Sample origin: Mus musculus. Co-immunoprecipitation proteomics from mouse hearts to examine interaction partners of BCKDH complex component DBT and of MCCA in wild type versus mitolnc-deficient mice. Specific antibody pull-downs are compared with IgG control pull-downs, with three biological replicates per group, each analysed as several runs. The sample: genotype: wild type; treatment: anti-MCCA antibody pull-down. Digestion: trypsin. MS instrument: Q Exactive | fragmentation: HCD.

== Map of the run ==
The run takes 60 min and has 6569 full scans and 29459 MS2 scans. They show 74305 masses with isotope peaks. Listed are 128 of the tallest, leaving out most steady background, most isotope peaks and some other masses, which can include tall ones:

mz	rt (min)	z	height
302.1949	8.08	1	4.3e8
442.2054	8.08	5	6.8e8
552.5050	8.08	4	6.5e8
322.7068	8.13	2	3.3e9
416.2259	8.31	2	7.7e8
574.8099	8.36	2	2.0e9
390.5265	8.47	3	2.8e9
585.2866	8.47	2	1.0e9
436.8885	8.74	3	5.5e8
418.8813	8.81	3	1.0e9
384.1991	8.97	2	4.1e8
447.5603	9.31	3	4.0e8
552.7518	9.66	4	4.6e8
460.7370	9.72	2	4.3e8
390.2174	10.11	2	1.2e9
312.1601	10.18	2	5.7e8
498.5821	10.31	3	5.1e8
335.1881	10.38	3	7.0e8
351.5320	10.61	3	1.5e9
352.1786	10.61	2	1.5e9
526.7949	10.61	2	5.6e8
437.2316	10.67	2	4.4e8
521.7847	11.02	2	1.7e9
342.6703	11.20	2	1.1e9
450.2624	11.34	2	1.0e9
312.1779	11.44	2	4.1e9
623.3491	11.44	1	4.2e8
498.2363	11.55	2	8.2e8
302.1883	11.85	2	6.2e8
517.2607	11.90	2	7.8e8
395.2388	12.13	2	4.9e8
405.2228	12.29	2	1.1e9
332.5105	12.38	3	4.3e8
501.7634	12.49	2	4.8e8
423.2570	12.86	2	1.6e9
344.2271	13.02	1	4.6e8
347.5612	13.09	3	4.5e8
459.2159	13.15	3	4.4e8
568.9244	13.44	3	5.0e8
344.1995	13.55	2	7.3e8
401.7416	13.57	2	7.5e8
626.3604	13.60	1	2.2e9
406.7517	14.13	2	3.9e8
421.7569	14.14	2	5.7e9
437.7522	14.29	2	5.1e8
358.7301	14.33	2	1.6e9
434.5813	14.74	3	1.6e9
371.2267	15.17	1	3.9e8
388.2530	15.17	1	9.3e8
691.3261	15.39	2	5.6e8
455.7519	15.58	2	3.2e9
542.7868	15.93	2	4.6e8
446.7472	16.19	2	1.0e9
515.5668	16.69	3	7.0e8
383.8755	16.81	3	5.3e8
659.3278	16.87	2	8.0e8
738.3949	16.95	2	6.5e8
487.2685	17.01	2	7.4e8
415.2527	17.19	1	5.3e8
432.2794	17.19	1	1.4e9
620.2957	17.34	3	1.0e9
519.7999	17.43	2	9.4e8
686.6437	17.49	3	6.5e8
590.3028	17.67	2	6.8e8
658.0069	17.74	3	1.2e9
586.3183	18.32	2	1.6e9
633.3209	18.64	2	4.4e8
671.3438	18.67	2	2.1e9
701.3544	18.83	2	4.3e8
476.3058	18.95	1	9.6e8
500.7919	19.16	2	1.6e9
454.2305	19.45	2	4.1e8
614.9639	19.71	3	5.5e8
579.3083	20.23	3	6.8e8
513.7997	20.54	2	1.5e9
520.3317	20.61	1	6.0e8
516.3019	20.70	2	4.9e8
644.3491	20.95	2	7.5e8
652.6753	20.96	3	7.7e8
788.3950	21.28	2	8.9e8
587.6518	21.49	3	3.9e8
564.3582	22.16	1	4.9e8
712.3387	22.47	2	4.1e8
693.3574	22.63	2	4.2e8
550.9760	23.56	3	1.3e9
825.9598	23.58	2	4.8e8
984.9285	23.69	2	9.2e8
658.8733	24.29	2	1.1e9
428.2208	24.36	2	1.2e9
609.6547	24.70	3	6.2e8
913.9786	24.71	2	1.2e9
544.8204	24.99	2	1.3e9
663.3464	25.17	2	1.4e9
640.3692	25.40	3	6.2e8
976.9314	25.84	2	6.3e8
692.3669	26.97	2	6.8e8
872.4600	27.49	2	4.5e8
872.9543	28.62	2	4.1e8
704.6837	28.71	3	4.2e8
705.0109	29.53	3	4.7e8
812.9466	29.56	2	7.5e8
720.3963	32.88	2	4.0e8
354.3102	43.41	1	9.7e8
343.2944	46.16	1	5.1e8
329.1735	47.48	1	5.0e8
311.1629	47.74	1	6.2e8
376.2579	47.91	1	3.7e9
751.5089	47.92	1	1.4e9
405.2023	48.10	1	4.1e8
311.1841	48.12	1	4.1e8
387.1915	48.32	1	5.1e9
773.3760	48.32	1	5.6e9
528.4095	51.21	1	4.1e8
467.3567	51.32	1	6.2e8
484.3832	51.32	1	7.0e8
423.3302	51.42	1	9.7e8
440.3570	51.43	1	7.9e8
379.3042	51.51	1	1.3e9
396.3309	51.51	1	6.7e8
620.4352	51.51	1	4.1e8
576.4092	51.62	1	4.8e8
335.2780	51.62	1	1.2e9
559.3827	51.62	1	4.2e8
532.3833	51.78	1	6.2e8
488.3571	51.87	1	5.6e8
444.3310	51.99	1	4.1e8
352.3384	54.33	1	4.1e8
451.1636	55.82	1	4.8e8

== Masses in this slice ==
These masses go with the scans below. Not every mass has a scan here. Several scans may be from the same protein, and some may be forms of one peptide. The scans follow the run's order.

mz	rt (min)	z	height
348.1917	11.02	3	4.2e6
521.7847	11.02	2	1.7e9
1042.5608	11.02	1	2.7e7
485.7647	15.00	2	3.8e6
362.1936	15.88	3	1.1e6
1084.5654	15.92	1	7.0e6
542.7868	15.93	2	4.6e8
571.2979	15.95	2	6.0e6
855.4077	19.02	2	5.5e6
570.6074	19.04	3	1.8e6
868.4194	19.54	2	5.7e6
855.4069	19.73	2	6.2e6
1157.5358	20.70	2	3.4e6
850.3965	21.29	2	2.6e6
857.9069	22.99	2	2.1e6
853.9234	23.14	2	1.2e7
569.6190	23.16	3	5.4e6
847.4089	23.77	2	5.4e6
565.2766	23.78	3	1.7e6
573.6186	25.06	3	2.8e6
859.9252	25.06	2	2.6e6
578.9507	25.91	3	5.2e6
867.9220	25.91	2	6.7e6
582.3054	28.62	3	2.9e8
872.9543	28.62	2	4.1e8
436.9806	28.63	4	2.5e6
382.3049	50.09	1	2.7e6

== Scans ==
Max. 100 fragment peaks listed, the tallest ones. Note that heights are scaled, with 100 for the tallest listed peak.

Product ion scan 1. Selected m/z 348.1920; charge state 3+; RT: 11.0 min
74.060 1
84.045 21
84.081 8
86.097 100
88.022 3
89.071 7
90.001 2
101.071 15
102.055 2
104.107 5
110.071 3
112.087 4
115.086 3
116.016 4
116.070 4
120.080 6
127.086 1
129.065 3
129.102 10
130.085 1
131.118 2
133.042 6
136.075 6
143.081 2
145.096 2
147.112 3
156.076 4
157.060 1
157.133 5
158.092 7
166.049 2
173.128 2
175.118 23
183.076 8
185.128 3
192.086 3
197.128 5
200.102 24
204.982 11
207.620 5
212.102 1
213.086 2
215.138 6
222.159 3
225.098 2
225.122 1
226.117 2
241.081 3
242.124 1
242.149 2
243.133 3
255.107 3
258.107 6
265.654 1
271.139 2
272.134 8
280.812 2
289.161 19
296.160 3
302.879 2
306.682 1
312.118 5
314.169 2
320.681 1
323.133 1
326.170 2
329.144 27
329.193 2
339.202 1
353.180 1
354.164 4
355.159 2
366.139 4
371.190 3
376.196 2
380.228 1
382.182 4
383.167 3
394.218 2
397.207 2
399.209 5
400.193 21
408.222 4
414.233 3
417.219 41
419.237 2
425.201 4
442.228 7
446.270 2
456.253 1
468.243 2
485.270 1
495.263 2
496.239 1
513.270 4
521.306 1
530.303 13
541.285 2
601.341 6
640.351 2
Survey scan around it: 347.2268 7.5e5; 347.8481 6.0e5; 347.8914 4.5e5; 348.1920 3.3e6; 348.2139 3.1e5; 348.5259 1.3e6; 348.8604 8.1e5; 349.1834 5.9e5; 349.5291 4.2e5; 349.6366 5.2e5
Fragment assignments: 84.045 (imm E-H2O); 86.097 (imm L/I); 101.071 (imm Q); 102.055 (imm E); 112.087 (imm R-NH3); 157.133 (int IA-CO); 158.092 (y1-NH3); 175.118 (y1); 183.076 (b2-NH3); 185.128 (int IA); 200.102 (b2); 215.138 (int EI-CO); 225.122 (int EI-H2O); 242.149 (int LQ); 243.133 (int EI); 258.107 (int QE); 265.654 (y4 2+); 272.134 (y2-NH3); 289.161 (y2); 296.160 (int EIA-H2O); 312.118 (b3-NH3); 314.169 (int EIA); 329.144 (b3); 353.180 (int QEI-H2O); 371.190 (int QEI); 399.209 (y3-H2O); 400.193 (y3-NH3); 414.233 (a4); 417.219 (y3); 425.201 (b4-NH3); 442.228 (b4); 496.239 (b5-NH3); 530.303 (y4); 601.341 (y5)
Best candidate: AQEIALQNR (0.99)

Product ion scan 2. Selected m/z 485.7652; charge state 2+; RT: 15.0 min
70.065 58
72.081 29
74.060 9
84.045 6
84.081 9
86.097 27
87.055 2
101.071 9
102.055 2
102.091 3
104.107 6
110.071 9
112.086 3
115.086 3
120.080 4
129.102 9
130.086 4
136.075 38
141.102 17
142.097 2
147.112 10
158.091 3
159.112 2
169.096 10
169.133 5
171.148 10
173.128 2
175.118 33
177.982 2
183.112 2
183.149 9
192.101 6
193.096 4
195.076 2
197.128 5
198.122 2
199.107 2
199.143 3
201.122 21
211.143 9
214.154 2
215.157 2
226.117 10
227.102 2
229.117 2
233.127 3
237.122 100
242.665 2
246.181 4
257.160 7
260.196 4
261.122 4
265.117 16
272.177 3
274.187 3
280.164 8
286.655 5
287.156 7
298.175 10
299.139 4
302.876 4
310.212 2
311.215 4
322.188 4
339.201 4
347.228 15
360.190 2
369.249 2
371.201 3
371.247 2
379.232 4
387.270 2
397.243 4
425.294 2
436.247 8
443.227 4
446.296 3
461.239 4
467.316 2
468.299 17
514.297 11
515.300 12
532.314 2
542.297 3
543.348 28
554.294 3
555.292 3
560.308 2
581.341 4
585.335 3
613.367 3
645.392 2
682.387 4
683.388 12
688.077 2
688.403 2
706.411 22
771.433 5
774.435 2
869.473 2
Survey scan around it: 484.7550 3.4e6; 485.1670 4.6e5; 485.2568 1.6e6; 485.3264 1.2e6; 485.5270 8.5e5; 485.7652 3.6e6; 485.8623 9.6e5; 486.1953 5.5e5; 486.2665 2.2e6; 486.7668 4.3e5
Fragment assignments: 70.065 (imm P); 72.081 (imm V); 74.060 (a1); 84.081 (imm K-NH3); 129.102 (y1-H2O); 130.086 (y1-NH3); 136.075 (imm Y); 147.112 (y1); 169.133 (int PV-CO); 173.128 (int VT-CO); 183.112 (int VT-H2O); 197.128 (int PV); 201.122 (int VT); 233.127 (int YP-CO); 237.122 (a2); 246.181 (y2); 261.122 (int YP); 265.117 (b2); 272.177 (y5 2+); 280.164 (int PVT-H2O); 298.175 (int PVT); 347.228 (y3); 360.190 (int YPV); 397.243 (int PVTV); 446.296 (y4); 461.239 (int YPVT); 543.348 (y5); 688.403 (y6-H2O); 706.411 (y6); 869.473 (y7)
Best candidate: TYYPVTVK (0.99)

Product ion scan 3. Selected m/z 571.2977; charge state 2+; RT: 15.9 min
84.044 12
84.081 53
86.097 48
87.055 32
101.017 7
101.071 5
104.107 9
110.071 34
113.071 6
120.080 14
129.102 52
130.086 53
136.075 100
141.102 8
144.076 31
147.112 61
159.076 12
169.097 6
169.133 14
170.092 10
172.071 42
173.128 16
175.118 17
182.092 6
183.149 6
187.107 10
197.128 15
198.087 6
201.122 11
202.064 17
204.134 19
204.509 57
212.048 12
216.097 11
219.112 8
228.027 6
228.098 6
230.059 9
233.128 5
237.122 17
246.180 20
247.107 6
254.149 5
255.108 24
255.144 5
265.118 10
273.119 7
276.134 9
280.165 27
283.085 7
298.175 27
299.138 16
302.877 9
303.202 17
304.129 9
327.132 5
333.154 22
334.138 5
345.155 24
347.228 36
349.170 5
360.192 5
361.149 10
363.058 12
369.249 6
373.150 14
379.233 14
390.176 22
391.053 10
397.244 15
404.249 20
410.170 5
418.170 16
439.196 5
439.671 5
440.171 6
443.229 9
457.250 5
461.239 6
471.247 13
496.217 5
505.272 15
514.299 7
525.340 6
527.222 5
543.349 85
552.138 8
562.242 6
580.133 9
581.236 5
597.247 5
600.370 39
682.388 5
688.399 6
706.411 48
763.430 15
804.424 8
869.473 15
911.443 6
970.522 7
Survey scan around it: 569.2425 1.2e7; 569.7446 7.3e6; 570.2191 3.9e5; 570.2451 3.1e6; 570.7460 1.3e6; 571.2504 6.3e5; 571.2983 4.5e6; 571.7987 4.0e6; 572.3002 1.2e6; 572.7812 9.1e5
Relative to scan 2, this peptide measures about 171.06 Da heavier. Recurring here: scan 2's y1, y2, y3, y5, y6 and y7.
Fragment assignments: 84.081 (imm K-NH3); 87.055 (a1); 129.102 (y1-H2O); 130.086 (y1-NH3); 136.075 (imm Y); 144.076 (a2); 147.112 (y1); 172.071 (b2); 246.180 (y2); 255.108 (b3-H2O); 273.119 (b3); 280.165 (int PVT-H2O); 298.175 (int PVT); 347.228 (y3); 360.192 (int YPV); 397.244 (int PVTV); 418.170 (b4-H2O); 461.239 (int YPVT); 505.272 (y9-H2O 2+); 525.340 (y5-H2O); 543.349 (y5); 581.236 (b5-H2O); 688.399 (y6-H2O); 706.411 (y6); 869.473 (y7); 970.522 (y8)
Best candidate: [Carbamidomethyl]-GGTYYPVTVK (0.70)

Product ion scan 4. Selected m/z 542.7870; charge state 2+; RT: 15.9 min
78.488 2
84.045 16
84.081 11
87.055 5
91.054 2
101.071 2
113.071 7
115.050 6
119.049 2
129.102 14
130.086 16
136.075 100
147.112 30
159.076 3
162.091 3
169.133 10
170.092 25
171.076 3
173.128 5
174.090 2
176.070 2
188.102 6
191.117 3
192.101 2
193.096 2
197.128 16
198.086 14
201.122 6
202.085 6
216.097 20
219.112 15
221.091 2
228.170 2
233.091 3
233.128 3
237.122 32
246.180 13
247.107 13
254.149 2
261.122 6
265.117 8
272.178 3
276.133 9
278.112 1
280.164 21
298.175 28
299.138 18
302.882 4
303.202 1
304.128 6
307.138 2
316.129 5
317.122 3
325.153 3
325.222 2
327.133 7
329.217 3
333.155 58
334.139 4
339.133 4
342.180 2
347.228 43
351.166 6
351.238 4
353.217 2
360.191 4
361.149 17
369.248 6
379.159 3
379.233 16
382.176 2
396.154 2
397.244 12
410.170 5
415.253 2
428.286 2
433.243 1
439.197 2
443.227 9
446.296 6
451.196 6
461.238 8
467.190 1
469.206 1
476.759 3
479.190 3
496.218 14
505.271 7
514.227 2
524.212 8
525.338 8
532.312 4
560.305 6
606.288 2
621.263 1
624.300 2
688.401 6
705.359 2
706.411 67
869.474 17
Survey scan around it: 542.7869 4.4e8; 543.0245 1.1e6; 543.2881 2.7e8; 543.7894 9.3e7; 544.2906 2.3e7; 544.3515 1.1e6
Relative to scan 2, this peptide measures about 114.04 Da heavier. Recurring here: that scan's y1, y2, y3, y4, y5 2+, y6 and y7. Shifted by that mass: that scan's b2 to 379.159 (b4 here).
Fragment assignments: 84.081 (imm K-NH3); 87.055 (a2); 115.050 (b2); 129.102 (y1-H2O); 130.086 (y1-NH3); 136.075 (imm Y); 147.112 (y1); 159.076 (int GT); 169.133 (int PV-CO); 173.128 (int VT-CO); 188.102 (a3); 197.128 (int PV); 198.086 (b3-H2O); 201.122 (int VT); 216.097 (b3); 228.170 (y2-H2O); 233.128 (int YP-CO); 237.122 (int TY-CO); 246.180 (y2); 247.107 (int TY-H2O); 261.122 (int YP); 265.117 (int TY); 272.178 (y5 2+); 280.164 (int PVT-H2O); 298.175 (int PVT); 299.138 (int YY-CO); 327.133 (int YY); 329.217 (y3-H2O); 347.228 (y3); 351.166 (a4); 360.191 (int YPV); 361.149 (b4-H2O); 379.159 (b4); 397.244 (int PVTV); 428.286 (y4-H2O); 446.296 (y4); 461.238 (int YPVT); 476.759 (y8-H2O 2+); 505.271 (y9-H2O 2+); 524.212 (b5-H2O); 525.338 (y5-H2O); 621.263 (b6-H2O); 688.401 (y6-H2O); 706.411 (y6); 869.474 (y7)
Best candidate: GGTYYPVTVK (0.99)

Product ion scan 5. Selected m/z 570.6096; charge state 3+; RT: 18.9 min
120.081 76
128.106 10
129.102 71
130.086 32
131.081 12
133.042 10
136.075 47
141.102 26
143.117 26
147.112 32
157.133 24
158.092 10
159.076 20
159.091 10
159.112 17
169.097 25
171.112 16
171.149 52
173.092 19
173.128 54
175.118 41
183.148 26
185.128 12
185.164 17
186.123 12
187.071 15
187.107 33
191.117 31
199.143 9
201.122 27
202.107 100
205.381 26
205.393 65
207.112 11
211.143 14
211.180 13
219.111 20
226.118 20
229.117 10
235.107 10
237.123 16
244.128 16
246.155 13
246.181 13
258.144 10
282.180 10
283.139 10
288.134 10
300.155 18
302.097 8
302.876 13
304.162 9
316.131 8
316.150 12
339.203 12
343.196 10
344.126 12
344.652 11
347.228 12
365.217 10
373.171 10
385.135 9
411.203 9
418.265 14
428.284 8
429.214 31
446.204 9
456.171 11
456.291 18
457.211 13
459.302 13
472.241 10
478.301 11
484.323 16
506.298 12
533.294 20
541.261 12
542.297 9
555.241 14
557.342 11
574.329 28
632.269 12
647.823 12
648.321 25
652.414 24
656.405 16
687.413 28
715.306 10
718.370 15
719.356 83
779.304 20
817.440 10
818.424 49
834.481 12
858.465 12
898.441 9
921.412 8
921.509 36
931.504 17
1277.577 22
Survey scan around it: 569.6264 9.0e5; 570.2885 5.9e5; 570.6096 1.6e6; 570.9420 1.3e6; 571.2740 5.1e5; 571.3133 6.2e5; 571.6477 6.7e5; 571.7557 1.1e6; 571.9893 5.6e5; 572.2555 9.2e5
Fragment assignments: 129.102 (y1-H2O); 130.086 (y1-NH3); 133.042 (imm C(cam)); 147.112 (y1); 159.112 (a2); 169.097 (b2-H2O); 187.107 (b2); 201.122 (y4-NH3 2+); 226.118 (b3-H2O); 244.128 (b3); 246.181 (y2); 258.144 (y5-H2O 2+); 302.097 (int AN[Deamidated]D); 316.150 (y6-NH3 2+); 343.196 (b4); 347.228 (y3); 373.171 (int SGVE); 418.265 (y4); 472.241 (b5); 533.294 (y5); 632.269 (b6); 648.321 (y6); 715.306 (b7-CH4SO); 719.356 (y7); 779.304 (b7); 818.424 (y8); 931.504 (y9)
Best candidate: VSGVEC[Carbamidomethyl]M[Oxidation]IVAN[Deamidated]DATVK (0.99)

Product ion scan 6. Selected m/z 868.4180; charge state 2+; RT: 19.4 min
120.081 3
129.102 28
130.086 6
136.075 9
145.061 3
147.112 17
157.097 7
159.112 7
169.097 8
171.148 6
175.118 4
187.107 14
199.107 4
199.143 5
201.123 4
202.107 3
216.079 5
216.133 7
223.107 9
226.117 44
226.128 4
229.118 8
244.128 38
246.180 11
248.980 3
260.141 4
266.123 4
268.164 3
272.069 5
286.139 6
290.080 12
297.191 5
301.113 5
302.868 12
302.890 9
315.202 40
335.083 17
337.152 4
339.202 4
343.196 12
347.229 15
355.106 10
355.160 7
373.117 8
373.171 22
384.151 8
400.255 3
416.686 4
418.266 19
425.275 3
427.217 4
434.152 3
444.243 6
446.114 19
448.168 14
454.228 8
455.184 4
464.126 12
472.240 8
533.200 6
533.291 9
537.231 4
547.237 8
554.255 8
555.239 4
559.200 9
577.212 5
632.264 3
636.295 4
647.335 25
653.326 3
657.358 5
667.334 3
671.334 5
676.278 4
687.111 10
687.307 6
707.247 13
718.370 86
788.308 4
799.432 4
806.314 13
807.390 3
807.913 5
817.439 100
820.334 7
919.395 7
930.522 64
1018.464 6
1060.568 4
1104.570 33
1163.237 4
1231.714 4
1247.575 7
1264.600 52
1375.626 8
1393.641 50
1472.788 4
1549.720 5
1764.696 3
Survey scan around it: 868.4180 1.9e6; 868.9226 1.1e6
Fragment assignments: no assignments
Best candidate: unidentified

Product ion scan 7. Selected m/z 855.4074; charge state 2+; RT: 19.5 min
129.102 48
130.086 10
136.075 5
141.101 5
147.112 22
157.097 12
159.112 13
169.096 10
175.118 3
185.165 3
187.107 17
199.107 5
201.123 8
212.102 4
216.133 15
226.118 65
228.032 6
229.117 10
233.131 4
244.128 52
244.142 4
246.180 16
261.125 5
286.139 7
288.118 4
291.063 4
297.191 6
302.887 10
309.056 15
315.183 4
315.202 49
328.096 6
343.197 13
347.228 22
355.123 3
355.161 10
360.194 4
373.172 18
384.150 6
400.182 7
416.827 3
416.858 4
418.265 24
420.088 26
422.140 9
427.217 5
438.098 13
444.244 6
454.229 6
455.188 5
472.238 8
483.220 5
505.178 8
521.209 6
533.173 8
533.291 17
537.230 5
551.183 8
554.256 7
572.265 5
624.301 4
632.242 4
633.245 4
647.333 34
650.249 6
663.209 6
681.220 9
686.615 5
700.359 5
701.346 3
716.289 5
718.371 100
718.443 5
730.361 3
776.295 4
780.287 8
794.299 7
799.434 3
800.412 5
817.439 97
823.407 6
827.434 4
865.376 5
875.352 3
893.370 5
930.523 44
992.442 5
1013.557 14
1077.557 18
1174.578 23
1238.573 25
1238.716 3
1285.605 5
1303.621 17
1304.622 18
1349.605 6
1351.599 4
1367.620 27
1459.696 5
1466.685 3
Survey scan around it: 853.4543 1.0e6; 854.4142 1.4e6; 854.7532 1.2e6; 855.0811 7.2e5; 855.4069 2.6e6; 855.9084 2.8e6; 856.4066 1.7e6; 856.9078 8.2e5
The same neutral mass and time as scan 5, whose b2, b3, b4, b5, y2, y3, y4 and y5 recur. So it is probably the same peptide, though this scan can't settle it alone.
Fragment assignments: no assignments
Best candidate: no confident match

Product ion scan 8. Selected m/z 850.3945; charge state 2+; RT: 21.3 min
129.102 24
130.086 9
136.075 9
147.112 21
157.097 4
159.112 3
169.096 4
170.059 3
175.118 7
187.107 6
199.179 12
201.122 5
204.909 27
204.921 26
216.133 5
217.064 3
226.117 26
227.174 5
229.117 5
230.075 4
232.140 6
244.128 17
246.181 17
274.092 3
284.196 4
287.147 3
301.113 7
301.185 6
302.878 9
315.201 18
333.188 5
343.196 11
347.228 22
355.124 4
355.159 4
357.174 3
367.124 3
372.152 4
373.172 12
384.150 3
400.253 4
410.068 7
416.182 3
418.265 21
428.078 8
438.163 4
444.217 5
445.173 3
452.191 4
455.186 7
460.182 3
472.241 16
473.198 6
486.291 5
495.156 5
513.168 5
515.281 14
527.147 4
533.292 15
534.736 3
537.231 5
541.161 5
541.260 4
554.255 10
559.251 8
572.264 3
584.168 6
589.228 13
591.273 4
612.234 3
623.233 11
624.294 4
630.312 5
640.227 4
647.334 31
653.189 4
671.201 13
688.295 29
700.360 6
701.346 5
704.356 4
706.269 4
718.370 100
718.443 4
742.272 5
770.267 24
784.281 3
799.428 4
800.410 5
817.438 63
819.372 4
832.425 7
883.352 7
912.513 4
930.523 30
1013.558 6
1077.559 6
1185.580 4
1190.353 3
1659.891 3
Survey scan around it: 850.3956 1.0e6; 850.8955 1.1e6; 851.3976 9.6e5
Relative to scan 5, this peptide measures about 10.03 Da lighter. Recurring here: that scan's b3, b4, b5, y1, y2, y3, y4 and y5.
Fragment assignments: 129.102 (y1-H2O); 130.086 (y1-NH3); 147.112 (y1); 157.097 (int GV); 159.112 (a2); 169.096 (b2-H2O); 187.107 (b2); 201.122 (int TV); 216.133 (a3); 226.117 (b3-H2O); 229.117 (int VE); 230.075 (int ND); 244.128 (b3); 246.181 (y2); 284.196 (int IVA); 301.113 (int AND); 315.201 (a4); 343.196 (b4); 347.228 (y3); 372.152 (int ANDA); 373.172 (int SGVE); 400.253 (y4-H2O); 410.068 (int EC[Trioxidation]M[Oxidation]-H2O); 418.265 (y4); 428.078 (int EC[Trioxidation]M[Oxidation]); 472.241 (b5); 515.281 (y5-H2O); 527.147 (int VEC[Trioxidation]M[Oxidation]); 533.292 (y5); 541.161 (int EC[Trioxidation]M[Oxidation]I); 623.233 (b6); 630.312 (y6-NH3); 647.334 (y6); 700.360 (y7-H2O); 701.346 (y7-NH3); 706.269 (b7-CH4SO); 718.370 (y7); 742.272 (a7); 770.267 (b7); 799.428 (y8-H2O); 800.410 (y8-NH3); 817.438 (y8); 883.352 (b8); 912.513 (y9-H2O); 930.523 (y9); 1013.558 (y10-CH4SO); 1077.559 (y10)
Best candidate: VSGVEC[Trioxidation]M[Oxidation]IVANDATVK (0.90)

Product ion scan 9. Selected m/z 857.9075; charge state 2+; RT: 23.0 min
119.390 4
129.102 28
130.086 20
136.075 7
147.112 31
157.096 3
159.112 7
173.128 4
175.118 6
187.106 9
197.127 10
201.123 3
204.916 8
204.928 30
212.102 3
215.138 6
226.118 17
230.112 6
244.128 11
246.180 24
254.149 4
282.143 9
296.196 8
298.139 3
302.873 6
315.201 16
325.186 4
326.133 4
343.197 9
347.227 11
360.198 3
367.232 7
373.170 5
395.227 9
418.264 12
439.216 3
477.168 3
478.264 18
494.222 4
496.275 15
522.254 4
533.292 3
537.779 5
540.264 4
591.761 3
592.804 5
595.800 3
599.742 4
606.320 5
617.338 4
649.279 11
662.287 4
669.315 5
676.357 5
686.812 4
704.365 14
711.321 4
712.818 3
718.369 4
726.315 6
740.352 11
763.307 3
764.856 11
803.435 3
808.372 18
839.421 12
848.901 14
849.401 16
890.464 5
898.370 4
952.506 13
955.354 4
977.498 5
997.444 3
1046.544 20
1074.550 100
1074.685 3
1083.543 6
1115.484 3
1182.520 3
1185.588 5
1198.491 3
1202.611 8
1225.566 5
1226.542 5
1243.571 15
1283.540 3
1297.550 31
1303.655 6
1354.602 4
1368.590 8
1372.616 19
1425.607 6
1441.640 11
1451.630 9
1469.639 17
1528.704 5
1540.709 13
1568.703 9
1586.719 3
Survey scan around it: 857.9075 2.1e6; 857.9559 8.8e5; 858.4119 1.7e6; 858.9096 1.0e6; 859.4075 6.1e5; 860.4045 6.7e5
Fragment assignments: no assignments
Best candidate: none found

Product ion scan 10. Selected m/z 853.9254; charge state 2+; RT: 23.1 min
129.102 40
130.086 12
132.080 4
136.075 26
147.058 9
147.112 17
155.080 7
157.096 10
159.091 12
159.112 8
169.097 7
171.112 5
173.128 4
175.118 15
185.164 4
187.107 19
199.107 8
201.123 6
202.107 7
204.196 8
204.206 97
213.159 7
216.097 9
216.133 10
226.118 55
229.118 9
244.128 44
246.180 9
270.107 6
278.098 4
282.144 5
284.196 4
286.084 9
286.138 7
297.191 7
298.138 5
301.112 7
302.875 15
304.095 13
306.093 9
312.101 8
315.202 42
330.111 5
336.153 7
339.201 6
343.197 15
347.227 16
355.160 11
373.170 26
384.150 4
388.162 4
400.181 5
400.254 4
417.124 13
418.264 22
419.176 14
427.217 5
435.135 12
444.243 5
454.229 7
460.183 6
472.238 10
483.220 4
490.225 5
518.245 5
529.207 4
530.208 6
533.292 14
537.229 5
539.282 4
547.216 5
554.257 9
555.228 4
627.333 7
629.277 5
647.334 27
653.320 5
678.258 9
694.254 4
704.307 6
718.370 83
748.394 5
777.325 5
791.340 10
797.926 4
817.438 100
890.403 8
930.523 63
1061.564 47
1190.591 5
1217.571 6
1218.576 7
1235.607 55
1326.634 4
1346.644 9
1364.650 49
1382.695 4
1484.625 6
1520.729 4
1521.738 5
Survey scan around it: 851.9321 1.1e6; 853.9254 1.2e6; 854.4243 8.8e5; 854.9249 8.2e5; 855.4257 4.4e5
Against scan 5, the neutral mass is about 2.97 Da lighter. Shared peaks include scan 5's b3, b4, b5, y1, y2, y3, y4 and y5.
Fragment assignments: 129.102 (y1-H2O); 130.086 (y1-NH3); 147.112 (y1); 157.096 (int GV); 159.112 (a2); 169.097 (b2-H2O); 171.112 (int VA); 173.128 (int TV-CO); 185.164 (int IV-CO); 187.107 (b2); 201.123 (int TV); 213.159 (int IV); 216.133 (a3); 226.118 (b3-H2O); 229.118 (int VE); 244.128 (b3); 246.180 (y2); 278.098 (int C[Propionamide]M-CO); 284.196 (int IVA); 286.084 (int EC[Propionamide]-H2O); 286.138 (int GVE); 301.112 (int AND); 304.095 (int EC[Propionamide]); 306.093 (int C[Propionamide]M); 315.202 (a4); 343.197 (b4); 347.227 (y3); 373.170 (int SGVE); 400.181 (int VAND); 400.254 (y4-H2O); 417.124 (int EC[Propionamide]M-H2O); 418.264 (y4); 419.176 (int C[Propionamide]MI); 435.135 (int EC[Propionamide]M); 444.243 (a5); 454.229 (b5-H2O); 460.183 (int GVEC[Propionamide]); 472.238 (b5); 518.245 (int C[Propionamide]MIV); 533.292 (y5); 647.334 (y6); 718.370 (y7); 777.325 (b7); 817.438 (y8); 890.403 (b8); 930.523 (y9); 1061.564 (y10); 1218.576 (y11-NH3); 1235.607 (y11); 1346.644 (y12-H2O); 1364.650 (y12); 1520.729 (y14); 1521.738 (y14 iso1)
Best candidate: VSGVEC[Propionamide]MIVANDATVK (0.90)

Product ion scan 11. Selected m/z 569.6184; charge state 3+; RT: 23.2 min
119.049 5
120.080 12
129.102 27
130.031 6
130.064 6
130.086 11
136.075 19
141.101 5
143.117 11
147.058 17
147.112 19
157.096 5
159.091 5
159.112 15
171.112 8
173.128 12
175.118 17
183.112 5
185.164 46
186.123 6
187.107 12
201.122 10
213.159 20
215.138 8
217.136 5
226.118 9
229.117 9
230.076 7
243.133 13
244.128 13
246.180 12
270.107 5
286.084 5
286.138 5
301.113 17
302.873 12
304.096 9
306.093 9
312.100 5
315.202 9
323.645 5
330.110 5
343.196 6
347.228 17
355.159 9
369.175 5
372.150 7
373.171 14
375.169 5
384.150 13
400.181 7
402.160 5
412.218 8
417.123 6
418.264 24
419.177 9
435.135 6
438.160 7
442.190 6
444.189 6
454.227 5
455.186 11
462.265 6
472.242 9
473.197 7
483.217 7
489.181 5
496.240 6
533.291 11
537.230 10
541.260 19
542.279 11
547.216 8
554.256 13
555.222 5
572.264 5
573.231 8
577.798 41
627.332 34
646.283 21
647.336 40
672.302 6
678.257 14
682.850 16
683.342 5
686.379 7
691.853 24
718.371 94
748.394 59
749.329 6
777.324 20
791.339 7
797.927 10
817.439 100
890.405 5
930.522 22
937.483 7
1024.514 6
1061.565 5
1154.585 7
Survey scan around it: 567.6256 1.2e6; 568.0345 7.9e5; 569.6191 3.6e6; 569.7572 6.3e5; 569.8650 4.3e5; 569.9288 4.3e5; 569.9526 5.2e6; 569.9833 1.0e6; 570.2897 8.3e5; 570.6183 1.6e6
The same neutral mass as scan 10, in a different charge state and at about the same time. Shared peaks include scan 10's y3, y4, y5, y6, y7, y8, y9 and y10.
Fragment assignments: 129.102 (y1-H2O); 130.086 (y1-NH3); 147.112 (y1); 159.112 (a2); 187.107 (b2); 201.122 (y4-NH3 2+); 226.118 (b3-H2O); 244.128 (b3); 246.180 (y2); 286.138 (int GVE); 301.113 (int AND); 315.202 (a4); 343.196 (b4); 347.228 (y3); 372.150 (int ANDA); 373.171 (int SGVE); 400.181 (int VAND); 402.160 (int NDAT); 417.123 (int EC[Propionamide]M-H2O); 418.264 (y4); 419.177 (int C[Propionamide]MI); 435.135 (int EC[Propionamide]M); 454.227 (b5-H2O); 472.242 (b5); 533.291 (y5); 646.283 (b6); 647.336 (y6); 718.371 (y7); 749.329 (a7); 777.324 (b7); 817.439 (y8); 890.405 (b8); 930.522 (y9); 1061.565 (y10)
Best candidate: VSGVEC[Propionamide]MIVANDATVK (0.90)

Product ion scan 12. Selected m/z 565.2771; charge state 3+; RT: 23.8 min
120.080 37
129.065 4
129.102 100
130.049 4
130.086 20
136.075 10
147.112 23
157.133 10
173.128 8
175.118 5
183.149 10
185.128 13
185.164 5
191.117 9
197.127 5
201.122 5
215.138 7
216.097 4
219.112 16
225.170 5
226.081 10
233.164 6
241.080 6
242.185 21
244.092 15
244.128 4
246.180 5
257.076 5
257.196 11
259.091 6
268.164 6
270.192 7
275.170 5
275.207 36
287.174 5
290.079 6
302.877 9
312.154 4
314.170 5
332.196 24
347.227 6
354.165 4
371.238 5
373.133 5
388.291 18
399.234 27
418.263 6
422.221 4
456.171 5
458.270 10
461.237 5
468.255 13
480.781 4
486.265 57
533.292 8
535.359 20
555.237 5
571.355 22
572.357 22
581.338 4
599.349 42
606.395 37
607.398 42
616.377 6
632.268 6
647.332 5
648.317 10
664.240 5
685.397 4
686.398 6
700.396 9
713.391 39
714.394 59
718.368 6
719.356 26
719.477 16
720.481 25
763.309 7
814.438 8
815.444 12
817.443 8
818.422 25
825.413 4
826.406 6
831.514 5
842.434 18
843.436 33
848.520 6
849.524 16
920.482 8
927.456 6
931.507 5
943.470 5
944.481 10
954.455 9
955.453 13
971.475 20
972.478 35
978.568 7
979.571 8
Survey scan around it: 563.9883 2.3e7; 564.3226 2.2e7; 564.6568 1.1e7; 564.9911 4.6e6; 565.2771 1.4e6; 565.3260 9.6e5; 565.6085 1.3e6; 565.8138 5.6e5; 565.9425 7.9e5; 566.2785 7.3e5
Relative to scan 5, the neutral mass is about 16.00 Da lighter. The peaks in common include that scan's y2, y3, y4, y5, y6, y7, y8 and y9. Shifted by that mass: that scan's b7 to 763.309.
Fragment assignments: 129.102 (y1-H2O); 130.086 (y1-NH3); 147.112 (y1); 201.122 (y4-NH3 2+); 244.128 (b3); 246.180 (y2); 347.227 (y3); 418.263 (y4); 533.292 (y5); 632.268 (b6); 648.317 (y6); 719.356 (y7); 763.309 (b7); 818.422 (y8); 931.507 (y9)
Best candidate: VSGVEC[Carbamidomethyl]MIVAN[Deamidated]DATVK (0.90)

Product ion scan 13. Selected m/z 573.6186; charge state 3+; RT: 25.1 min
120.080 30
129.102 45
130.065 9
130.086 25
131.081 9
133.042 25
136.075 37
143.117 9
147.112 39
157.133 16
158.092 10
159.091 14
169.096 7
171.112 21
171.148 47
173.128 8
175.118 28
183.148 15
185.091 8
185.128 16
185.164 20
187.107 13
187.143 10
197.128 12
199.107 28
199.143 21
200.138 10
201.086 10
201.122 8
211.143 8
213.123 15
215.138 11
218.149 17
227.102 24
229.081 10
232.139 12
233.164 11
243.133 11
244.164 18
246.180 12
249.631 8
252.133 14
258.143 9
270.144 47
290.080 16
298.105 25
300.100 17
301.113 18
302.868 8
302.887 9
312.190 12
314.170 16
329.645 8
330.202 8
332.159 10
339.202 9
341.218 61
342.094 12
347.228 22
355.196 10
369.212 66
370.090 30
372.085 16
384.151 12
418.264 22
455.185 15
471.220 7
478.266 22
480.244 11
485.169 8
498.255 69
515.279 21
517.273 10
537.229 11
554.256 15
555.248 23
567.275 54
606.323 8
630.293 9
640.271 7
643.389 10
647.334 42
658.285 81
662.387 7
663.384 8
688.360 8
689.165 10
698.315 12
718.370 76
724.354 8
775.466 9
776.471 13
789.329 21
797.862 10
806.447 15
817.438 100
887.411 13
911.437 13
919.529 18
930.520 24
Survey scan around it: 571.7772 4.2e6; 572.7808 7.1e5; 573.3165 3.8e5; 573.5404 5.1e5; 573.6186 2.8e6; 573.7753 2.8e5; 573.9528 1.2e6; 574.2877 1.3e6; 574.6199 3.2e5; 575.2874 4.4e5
Against scan 10, the neutral mass is about 12.00 Da heavier. Recurring here: scan 10's y1, y2, y3, y4, y6, y7, y8 and y9. Shifted by that mass: scan 10's b7 to 789.329.
Fragment assignments: 129.102 (y1-H2O); 130.086 (y1-NH3); 133.042 (imm C(cam)); 147.112 (y1); 185.128 (a2); 201.122 (y4-NH3 2+); 213.123 (b2); 246.180 (y2); 252.133 (b3-H2O); 258.143 (y5-H2O 2+); 270.144 (b3); 301.113 (int AND); 330.202 (y3-NH3); 341.218 (a4); 347.228 (y3); 369.212 (b4); 418.264 (y4); 480.244 (b5-H2O); 498.255 (b5); 515.279 (y5-H2O); 630.293 (a6); 640.271 (b6-H2O); 647.334 (y6); 658.285 (b6); 718.370 (y7); 789.329 (b7); 817.438 (y8); 930.520 (y9)
Best candidate: [Delta:H(2)C(2)]-VSGVEC[Carbamidomethyl]MIVANDATVK (0.85)

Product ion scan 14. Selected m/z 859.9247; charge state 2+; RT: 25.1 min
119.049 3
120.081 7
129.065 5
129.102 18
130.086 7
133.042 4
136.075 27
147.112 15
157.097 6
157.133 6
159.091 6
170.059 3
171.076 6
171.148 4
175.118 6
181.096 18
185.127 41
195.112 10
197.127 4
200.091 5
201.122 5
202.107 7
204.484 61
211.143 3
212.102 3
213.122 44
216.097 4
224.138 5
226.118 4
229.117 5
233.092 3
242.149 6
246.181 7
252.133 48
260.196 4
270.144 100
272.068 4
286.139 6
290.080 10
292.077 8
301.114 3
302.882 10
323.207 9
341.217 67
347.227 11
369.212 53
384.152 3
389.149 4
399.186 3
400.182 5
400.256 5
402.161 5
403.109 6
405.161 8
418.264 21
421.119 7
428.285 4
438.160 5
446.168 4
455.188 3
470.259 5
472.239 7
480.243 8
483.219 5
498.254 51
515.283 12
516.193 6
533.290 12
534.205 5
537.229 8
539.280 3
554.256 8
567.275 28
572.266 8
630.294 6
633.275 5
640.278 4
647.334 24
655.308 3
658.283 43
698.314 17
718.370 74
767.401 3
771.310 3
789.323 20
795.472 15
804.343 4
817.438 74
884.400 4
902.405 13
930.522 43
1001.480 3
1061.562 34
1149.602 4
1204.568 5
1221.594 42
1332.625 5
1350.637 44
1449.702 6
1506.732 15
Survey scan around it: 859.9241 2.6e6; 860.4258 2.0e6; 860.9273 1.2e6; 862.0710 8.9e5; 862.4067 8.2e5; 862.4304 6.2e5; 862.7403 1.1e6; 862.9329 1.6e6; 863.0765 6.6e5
Same neutral mass as scan 13, at another charge and at about the same time. Recurring here: scan 13's y1, y2, y3, y4, y6, y7, y8 and y9.
Fragment assignments: 129.102 (y1-H2O); 130.086 (y1-NH3); 133.042 (imm C(cam)); 147.112 (y1); 157.097 (int GV); 185.127 (a2); 195.112 (b2-H2O); 201.122 (int TV); 213.122 (b2); 229.117 (int VE); 242.149 (a3); 246.181 (y2); 252.133 (b3-H2O); 270.144 (b3); 272.068 (int EC[Carbamidomethyl]-H2O); 286.139 (int GVE); 290.080 (int EC[Carbamidomethyl]); 292.077 (int C[Carbamidomethyl]M); 301.114 (int AND); 341.217 (a4); 347.227 (y3); 369.212 (b4); 389.149 (int VEC[Carbamidomethyl]); 400.182 (int VAND); 400.256 (y4-H2O); 402.161 (int NDAT); 403.109 (int EC[Carbamidomethyl]M-H2O); 405.161 (int C[Carbamidomethyl]MI); 418.264 (y4); 421.119 (int EC[Carbamidomethyl]M); 446.168 (int GVEC[Carbamidomethyl]); 470.259 (a5); 480.243 (b5-H2O); 498.254 (b5); 515.283 (y5-H2O); 533.290 (y5); 534.205 (int EC[Carbamidomethyl]MI); 630.294 (a6); 640.278 (b6-H2O); 647.334 (y6); 658.283 (b6); 718.370 (y7); 771.310 (b7-H2O); 789.323 (b7); 817.438 (y8); 884.400 (b8-H2O); 902.405 (b8); 930.522 (y9); 1001.480 (b9); 1061.562 (y10); 1204.568 (y11-NH3); 1221.594 (y11); 1332.625 (y12-H2O); 1350.637 (y12); 1449.702 (y13); 1506.732 (y14)
Best candidate: [Delta:H(2)C(2)]-VSGVEC[Carbamidomethyl]MIVANDATVK (0.85)

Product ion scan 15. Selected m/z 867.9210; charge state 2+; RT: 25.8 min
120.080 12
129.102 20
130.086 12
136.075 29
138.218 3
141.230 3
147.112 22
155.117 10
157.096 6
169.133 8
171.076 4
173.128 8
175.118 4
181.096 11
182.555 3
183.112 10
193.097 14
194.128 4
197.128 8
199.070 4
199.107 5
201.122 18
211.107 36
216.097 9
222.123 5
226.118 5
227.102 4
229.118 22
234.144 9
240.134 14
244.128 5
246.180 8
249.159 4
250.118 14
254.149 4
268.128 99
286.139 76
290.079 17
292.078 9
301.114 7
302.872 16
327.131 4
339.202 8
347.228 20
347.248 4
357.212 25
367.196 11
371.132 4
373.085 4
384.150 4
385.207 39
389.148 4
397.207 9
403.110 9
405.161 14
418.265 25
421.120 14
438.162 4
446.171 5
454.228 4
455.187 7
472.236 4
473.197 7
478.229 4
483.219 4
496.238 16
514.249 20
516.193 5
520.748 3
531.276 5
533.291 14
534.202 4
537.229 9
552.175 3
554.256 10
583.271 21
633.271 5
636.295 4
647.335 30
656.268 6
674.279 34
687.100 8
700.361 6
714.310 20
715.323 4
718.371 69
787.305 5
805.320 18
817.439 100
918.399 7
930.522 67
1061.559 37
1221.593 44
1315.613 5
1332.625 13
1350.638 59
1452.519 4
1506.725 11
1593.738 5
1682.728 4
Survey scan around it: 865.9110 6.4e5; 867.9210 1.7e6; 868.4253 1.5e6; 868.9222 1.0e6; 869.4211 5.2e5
Compared with scan 14, the neutral mass is about 15.99 Da heavier. Shared peaks include that scan's y6, y7, y8, y9, y10, y11, y12 and y14. Moved by the same mass: that scan's b2 to 229.118, b3 to 286.139, b4 to 385.207, b5 to 514.249, b6 to 674.279.
Fragment assignments: 129.102 (y1-H2O); 130.086 (y1-NH3); 147.112 (y1); 157.096 (int GV); 201.122 (a2); 211.107 (b2-H2O); 226.118 (int SGV-H2O); 229.118 (b2); 244.128 (int SGV); 246.180 (y2); 268.128 (b3-H2O); 286.139 (b3); 290.079 (int EC[Carbamidomethyl]); 292.078 (int C[Carbamidomethyl]M); 301.114 (int AND); 347.228 (y3); 357.212 (a4); 367.196 (b4-H2O); 385.207 (b4); 389.148 (int VEC[Carbamidomethyl]); 403.110 (int EC[Carbamidomethyl]M-H2O); 405.161 (int C[Carbamidomethyl]MI); 418.265 (y4); 421.120 (int EC[Carbamidomethyl]M); 446.171 (int GVEC[Carbamidomethyl]); 496.238 (b5-H2O); 514.249 (b5); 533.291 (y5); 534.202 (int EC[Carbamidomethyl]MI); 647.335 (y6); 656.268 (b6-H2O); 674.279 (b6); 700.361 (y7-H2O); 718.371 (y7); 787.305 (b7-H2O); 805.320 (b7); 817.439 (y8); 918.399 (b8); 930.522 (y9); 1061.559 (y10); 1221.593 (y11); 1332.625 (y12-H2O); 1350.638 (y12); 1506.725 (y14)
Best candidate: [Acetyl]-VSGVEC[Carbamidomethyl]MIVANDATVK (0.85)

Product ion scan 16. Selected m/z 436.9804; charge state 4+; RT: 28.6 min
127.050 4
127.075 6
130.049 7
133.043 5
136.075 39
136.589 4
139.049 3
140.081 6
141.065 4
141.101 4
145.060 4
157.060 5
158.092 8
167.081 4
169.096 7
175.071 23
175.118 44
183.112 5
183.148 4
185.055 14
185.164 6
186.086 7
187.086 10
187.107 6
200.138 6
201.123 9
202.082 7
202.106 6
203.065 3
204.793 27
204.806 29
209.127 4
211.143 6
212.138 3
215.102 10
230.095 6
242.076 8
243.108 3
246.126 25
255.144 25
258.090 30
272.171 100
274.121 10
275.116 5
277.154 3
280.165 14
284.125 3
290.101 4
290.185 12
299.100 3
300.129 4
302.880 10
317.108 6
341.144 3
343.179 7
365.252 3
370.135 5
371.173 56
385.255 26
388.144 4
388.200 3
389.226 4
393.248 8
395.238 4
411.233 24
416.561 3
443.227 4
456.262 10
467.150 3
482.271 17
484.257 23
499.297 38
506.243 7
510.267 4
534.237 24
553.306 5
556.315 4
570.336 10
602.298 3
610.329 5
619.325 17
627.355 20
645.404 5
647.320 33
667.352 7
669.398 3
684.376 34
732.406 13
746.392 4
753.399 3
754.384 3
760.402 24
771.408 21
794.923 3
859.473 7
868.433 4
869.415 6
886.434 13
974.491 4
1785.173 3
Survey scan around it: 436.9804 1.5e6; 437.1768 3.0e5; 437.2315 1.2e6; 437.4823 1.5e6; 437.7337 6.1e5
Fragment assignments: 127.050 (int SG-H2O); 133.043 (imm C(cam)); 136.075 (imm Y); 136.589 (y2 2+); 145.060 (int SG); 158.092 (y1-NH3); 175.071 (int DS-CO); 175.118 (y1); 183.148 (a2); 185.055 (int DS-H2O); 186.086 (int AN); 187.107 (int VD-CO); 202.082 (int SGG); 203.065 (int DS); 211.143 (b2); 215.102 (int VD); 230.095 (int PC[Carbamidomethyl]-CO); 243.108 (int GAN); 246.126 (int C[Carbamidomethyl]I-CO); 255.144 (y2-NH3); 258.090 (int PC[Carbamidomethyl]); 272.171 (y2); 274.121 (int C[Carbamidomethyl]I); 277.154 (y5-NH3 2+); 300.129 (int GGAN); 317.108 (int DSGG); 343.179 (a3); 371.173 (b3); 385.255 (y3); 456.262 (a4); 482.271 (y4-NH3); 484.257 (b4); 499.297 (y4); 534.237 (int PC[Carbamidomethyl]IY); 553.306 (y5-NH3); 570.336 (y5); 610.329 (y6-NH3); 619.325 (a5); 627.355 (y6); 647.320 (b5); 667.352 (y7-NH3); 684.376 (y7); 732.406 (a6); 746.392 (int PC[Carbamidomethyl]IYLV); 753.399 (y8-H2O); 754.384 (y8-NH3); 760.402 (b6); 771.408 (y8); 859.473 (b7); 869.415 (y9-NH3); 886.434 (y9); 974.491 (b8)
Best candidate: LPC[Carbamidomethyl]IYLVDSGGANLPR (0.99)

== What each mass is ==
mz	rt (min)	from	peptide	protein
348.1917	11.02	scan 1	AQEIALQNR	Mccc2
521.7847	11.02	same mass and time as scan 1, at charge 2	AQEIALQNR	Mccc2
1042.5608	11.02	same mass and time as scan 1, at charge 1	AQEIALQNR	Mccc2
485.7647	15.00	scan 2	TYYPVTVK	Mccc2
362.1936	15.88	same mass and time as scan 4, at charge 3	GGTYYPVTVK	Mccc2
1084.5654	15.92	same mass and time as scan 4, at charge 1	GGTYYPVTVK	Mccc2
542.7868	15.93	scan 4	GGTYYPVTVK	Mccc2
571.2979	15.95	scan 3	[Carbamidomethyl]-GGTYYPVTVK (uncertain)	Mccc2, if the peptide is right
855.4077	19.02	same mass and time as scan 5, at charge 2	VSGVEC[Carbamidomethyl]M[Oxidation]IVAN[Deamidated]DATVK	Mccc2
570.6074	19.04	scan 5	VSGVEC[Carbamidomethyl]M[Oxidation]IVAN[Deamidated]DATVK	Mccc2
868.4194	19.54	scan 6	unlabelled	-
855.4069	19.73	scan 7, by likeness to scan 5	VSGVEC[Carbamidomethyl]M[Oxidation]IVAN[Deamidated]DATVK	Mccc2
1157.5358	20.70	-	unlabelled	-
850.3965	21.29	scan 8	VSGVEC[Trioxidation]M[Oxidation]IVANDATVK	Mccc2
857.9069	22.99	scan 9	unlabelled	-
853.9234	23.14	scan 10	VSGVEC[Propionamide]MIVANDATVK	Mccc2
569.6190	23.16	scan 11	VSGVEC[Propionamide]MIVANDATVK	Mccc2
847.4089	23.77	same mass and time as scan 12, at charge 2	VSGVEC[Carbamidomethyl]MIVAN[Deamidated]DATVK	Mccc2
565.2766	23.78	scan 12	VSGVEC[Carbamidomethyl]MIVAN[Deamidated]DATVK	Mccc2
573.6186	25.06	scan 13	[Delta:H(2)C(2)]-VSGVEC[Carbamidomethyl]MIVANDATVK	Mccc2
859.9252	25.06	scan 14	[Delta:H(2)C(2)]-VSGVEC[Carbamidomethyl]MIVANDATVK	Mccc2
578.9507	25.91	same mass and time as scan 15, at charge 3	[Acetyl]-VSGVEC[Carbamidomethyl]MIVANDATVK	Mccc2
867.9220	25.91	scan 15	[Acetyl]-VSGVEC[Carbamidomethyl]MIVANDATVK	Mccc2
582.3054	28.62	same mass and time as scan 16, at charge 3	LPC[Carbamidomethyl]IYLVDSGGANLPR	Mccc2
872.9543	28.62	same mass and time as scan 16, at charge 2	LPC[Carbamidomethyl]IYLVDSGGANLPR	Mccc2
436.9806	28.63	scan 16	LPC[Carbamidomethyl]IYLVDSGGANLPR	Mccc2
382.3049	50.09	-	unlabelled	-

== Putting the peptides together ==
- Scans 1, 2, 4, 5, 8, 10, 11, 12, 13, 14, 15 and 16: 5 peptides of Methylcrotonoyl-CoA carboxylase beta chain, mitochondrial (Mccc2, Q3ULD5). These scans cover residues 126-151 and 156-180 of its 563 residues. Scan 3 may belong here too.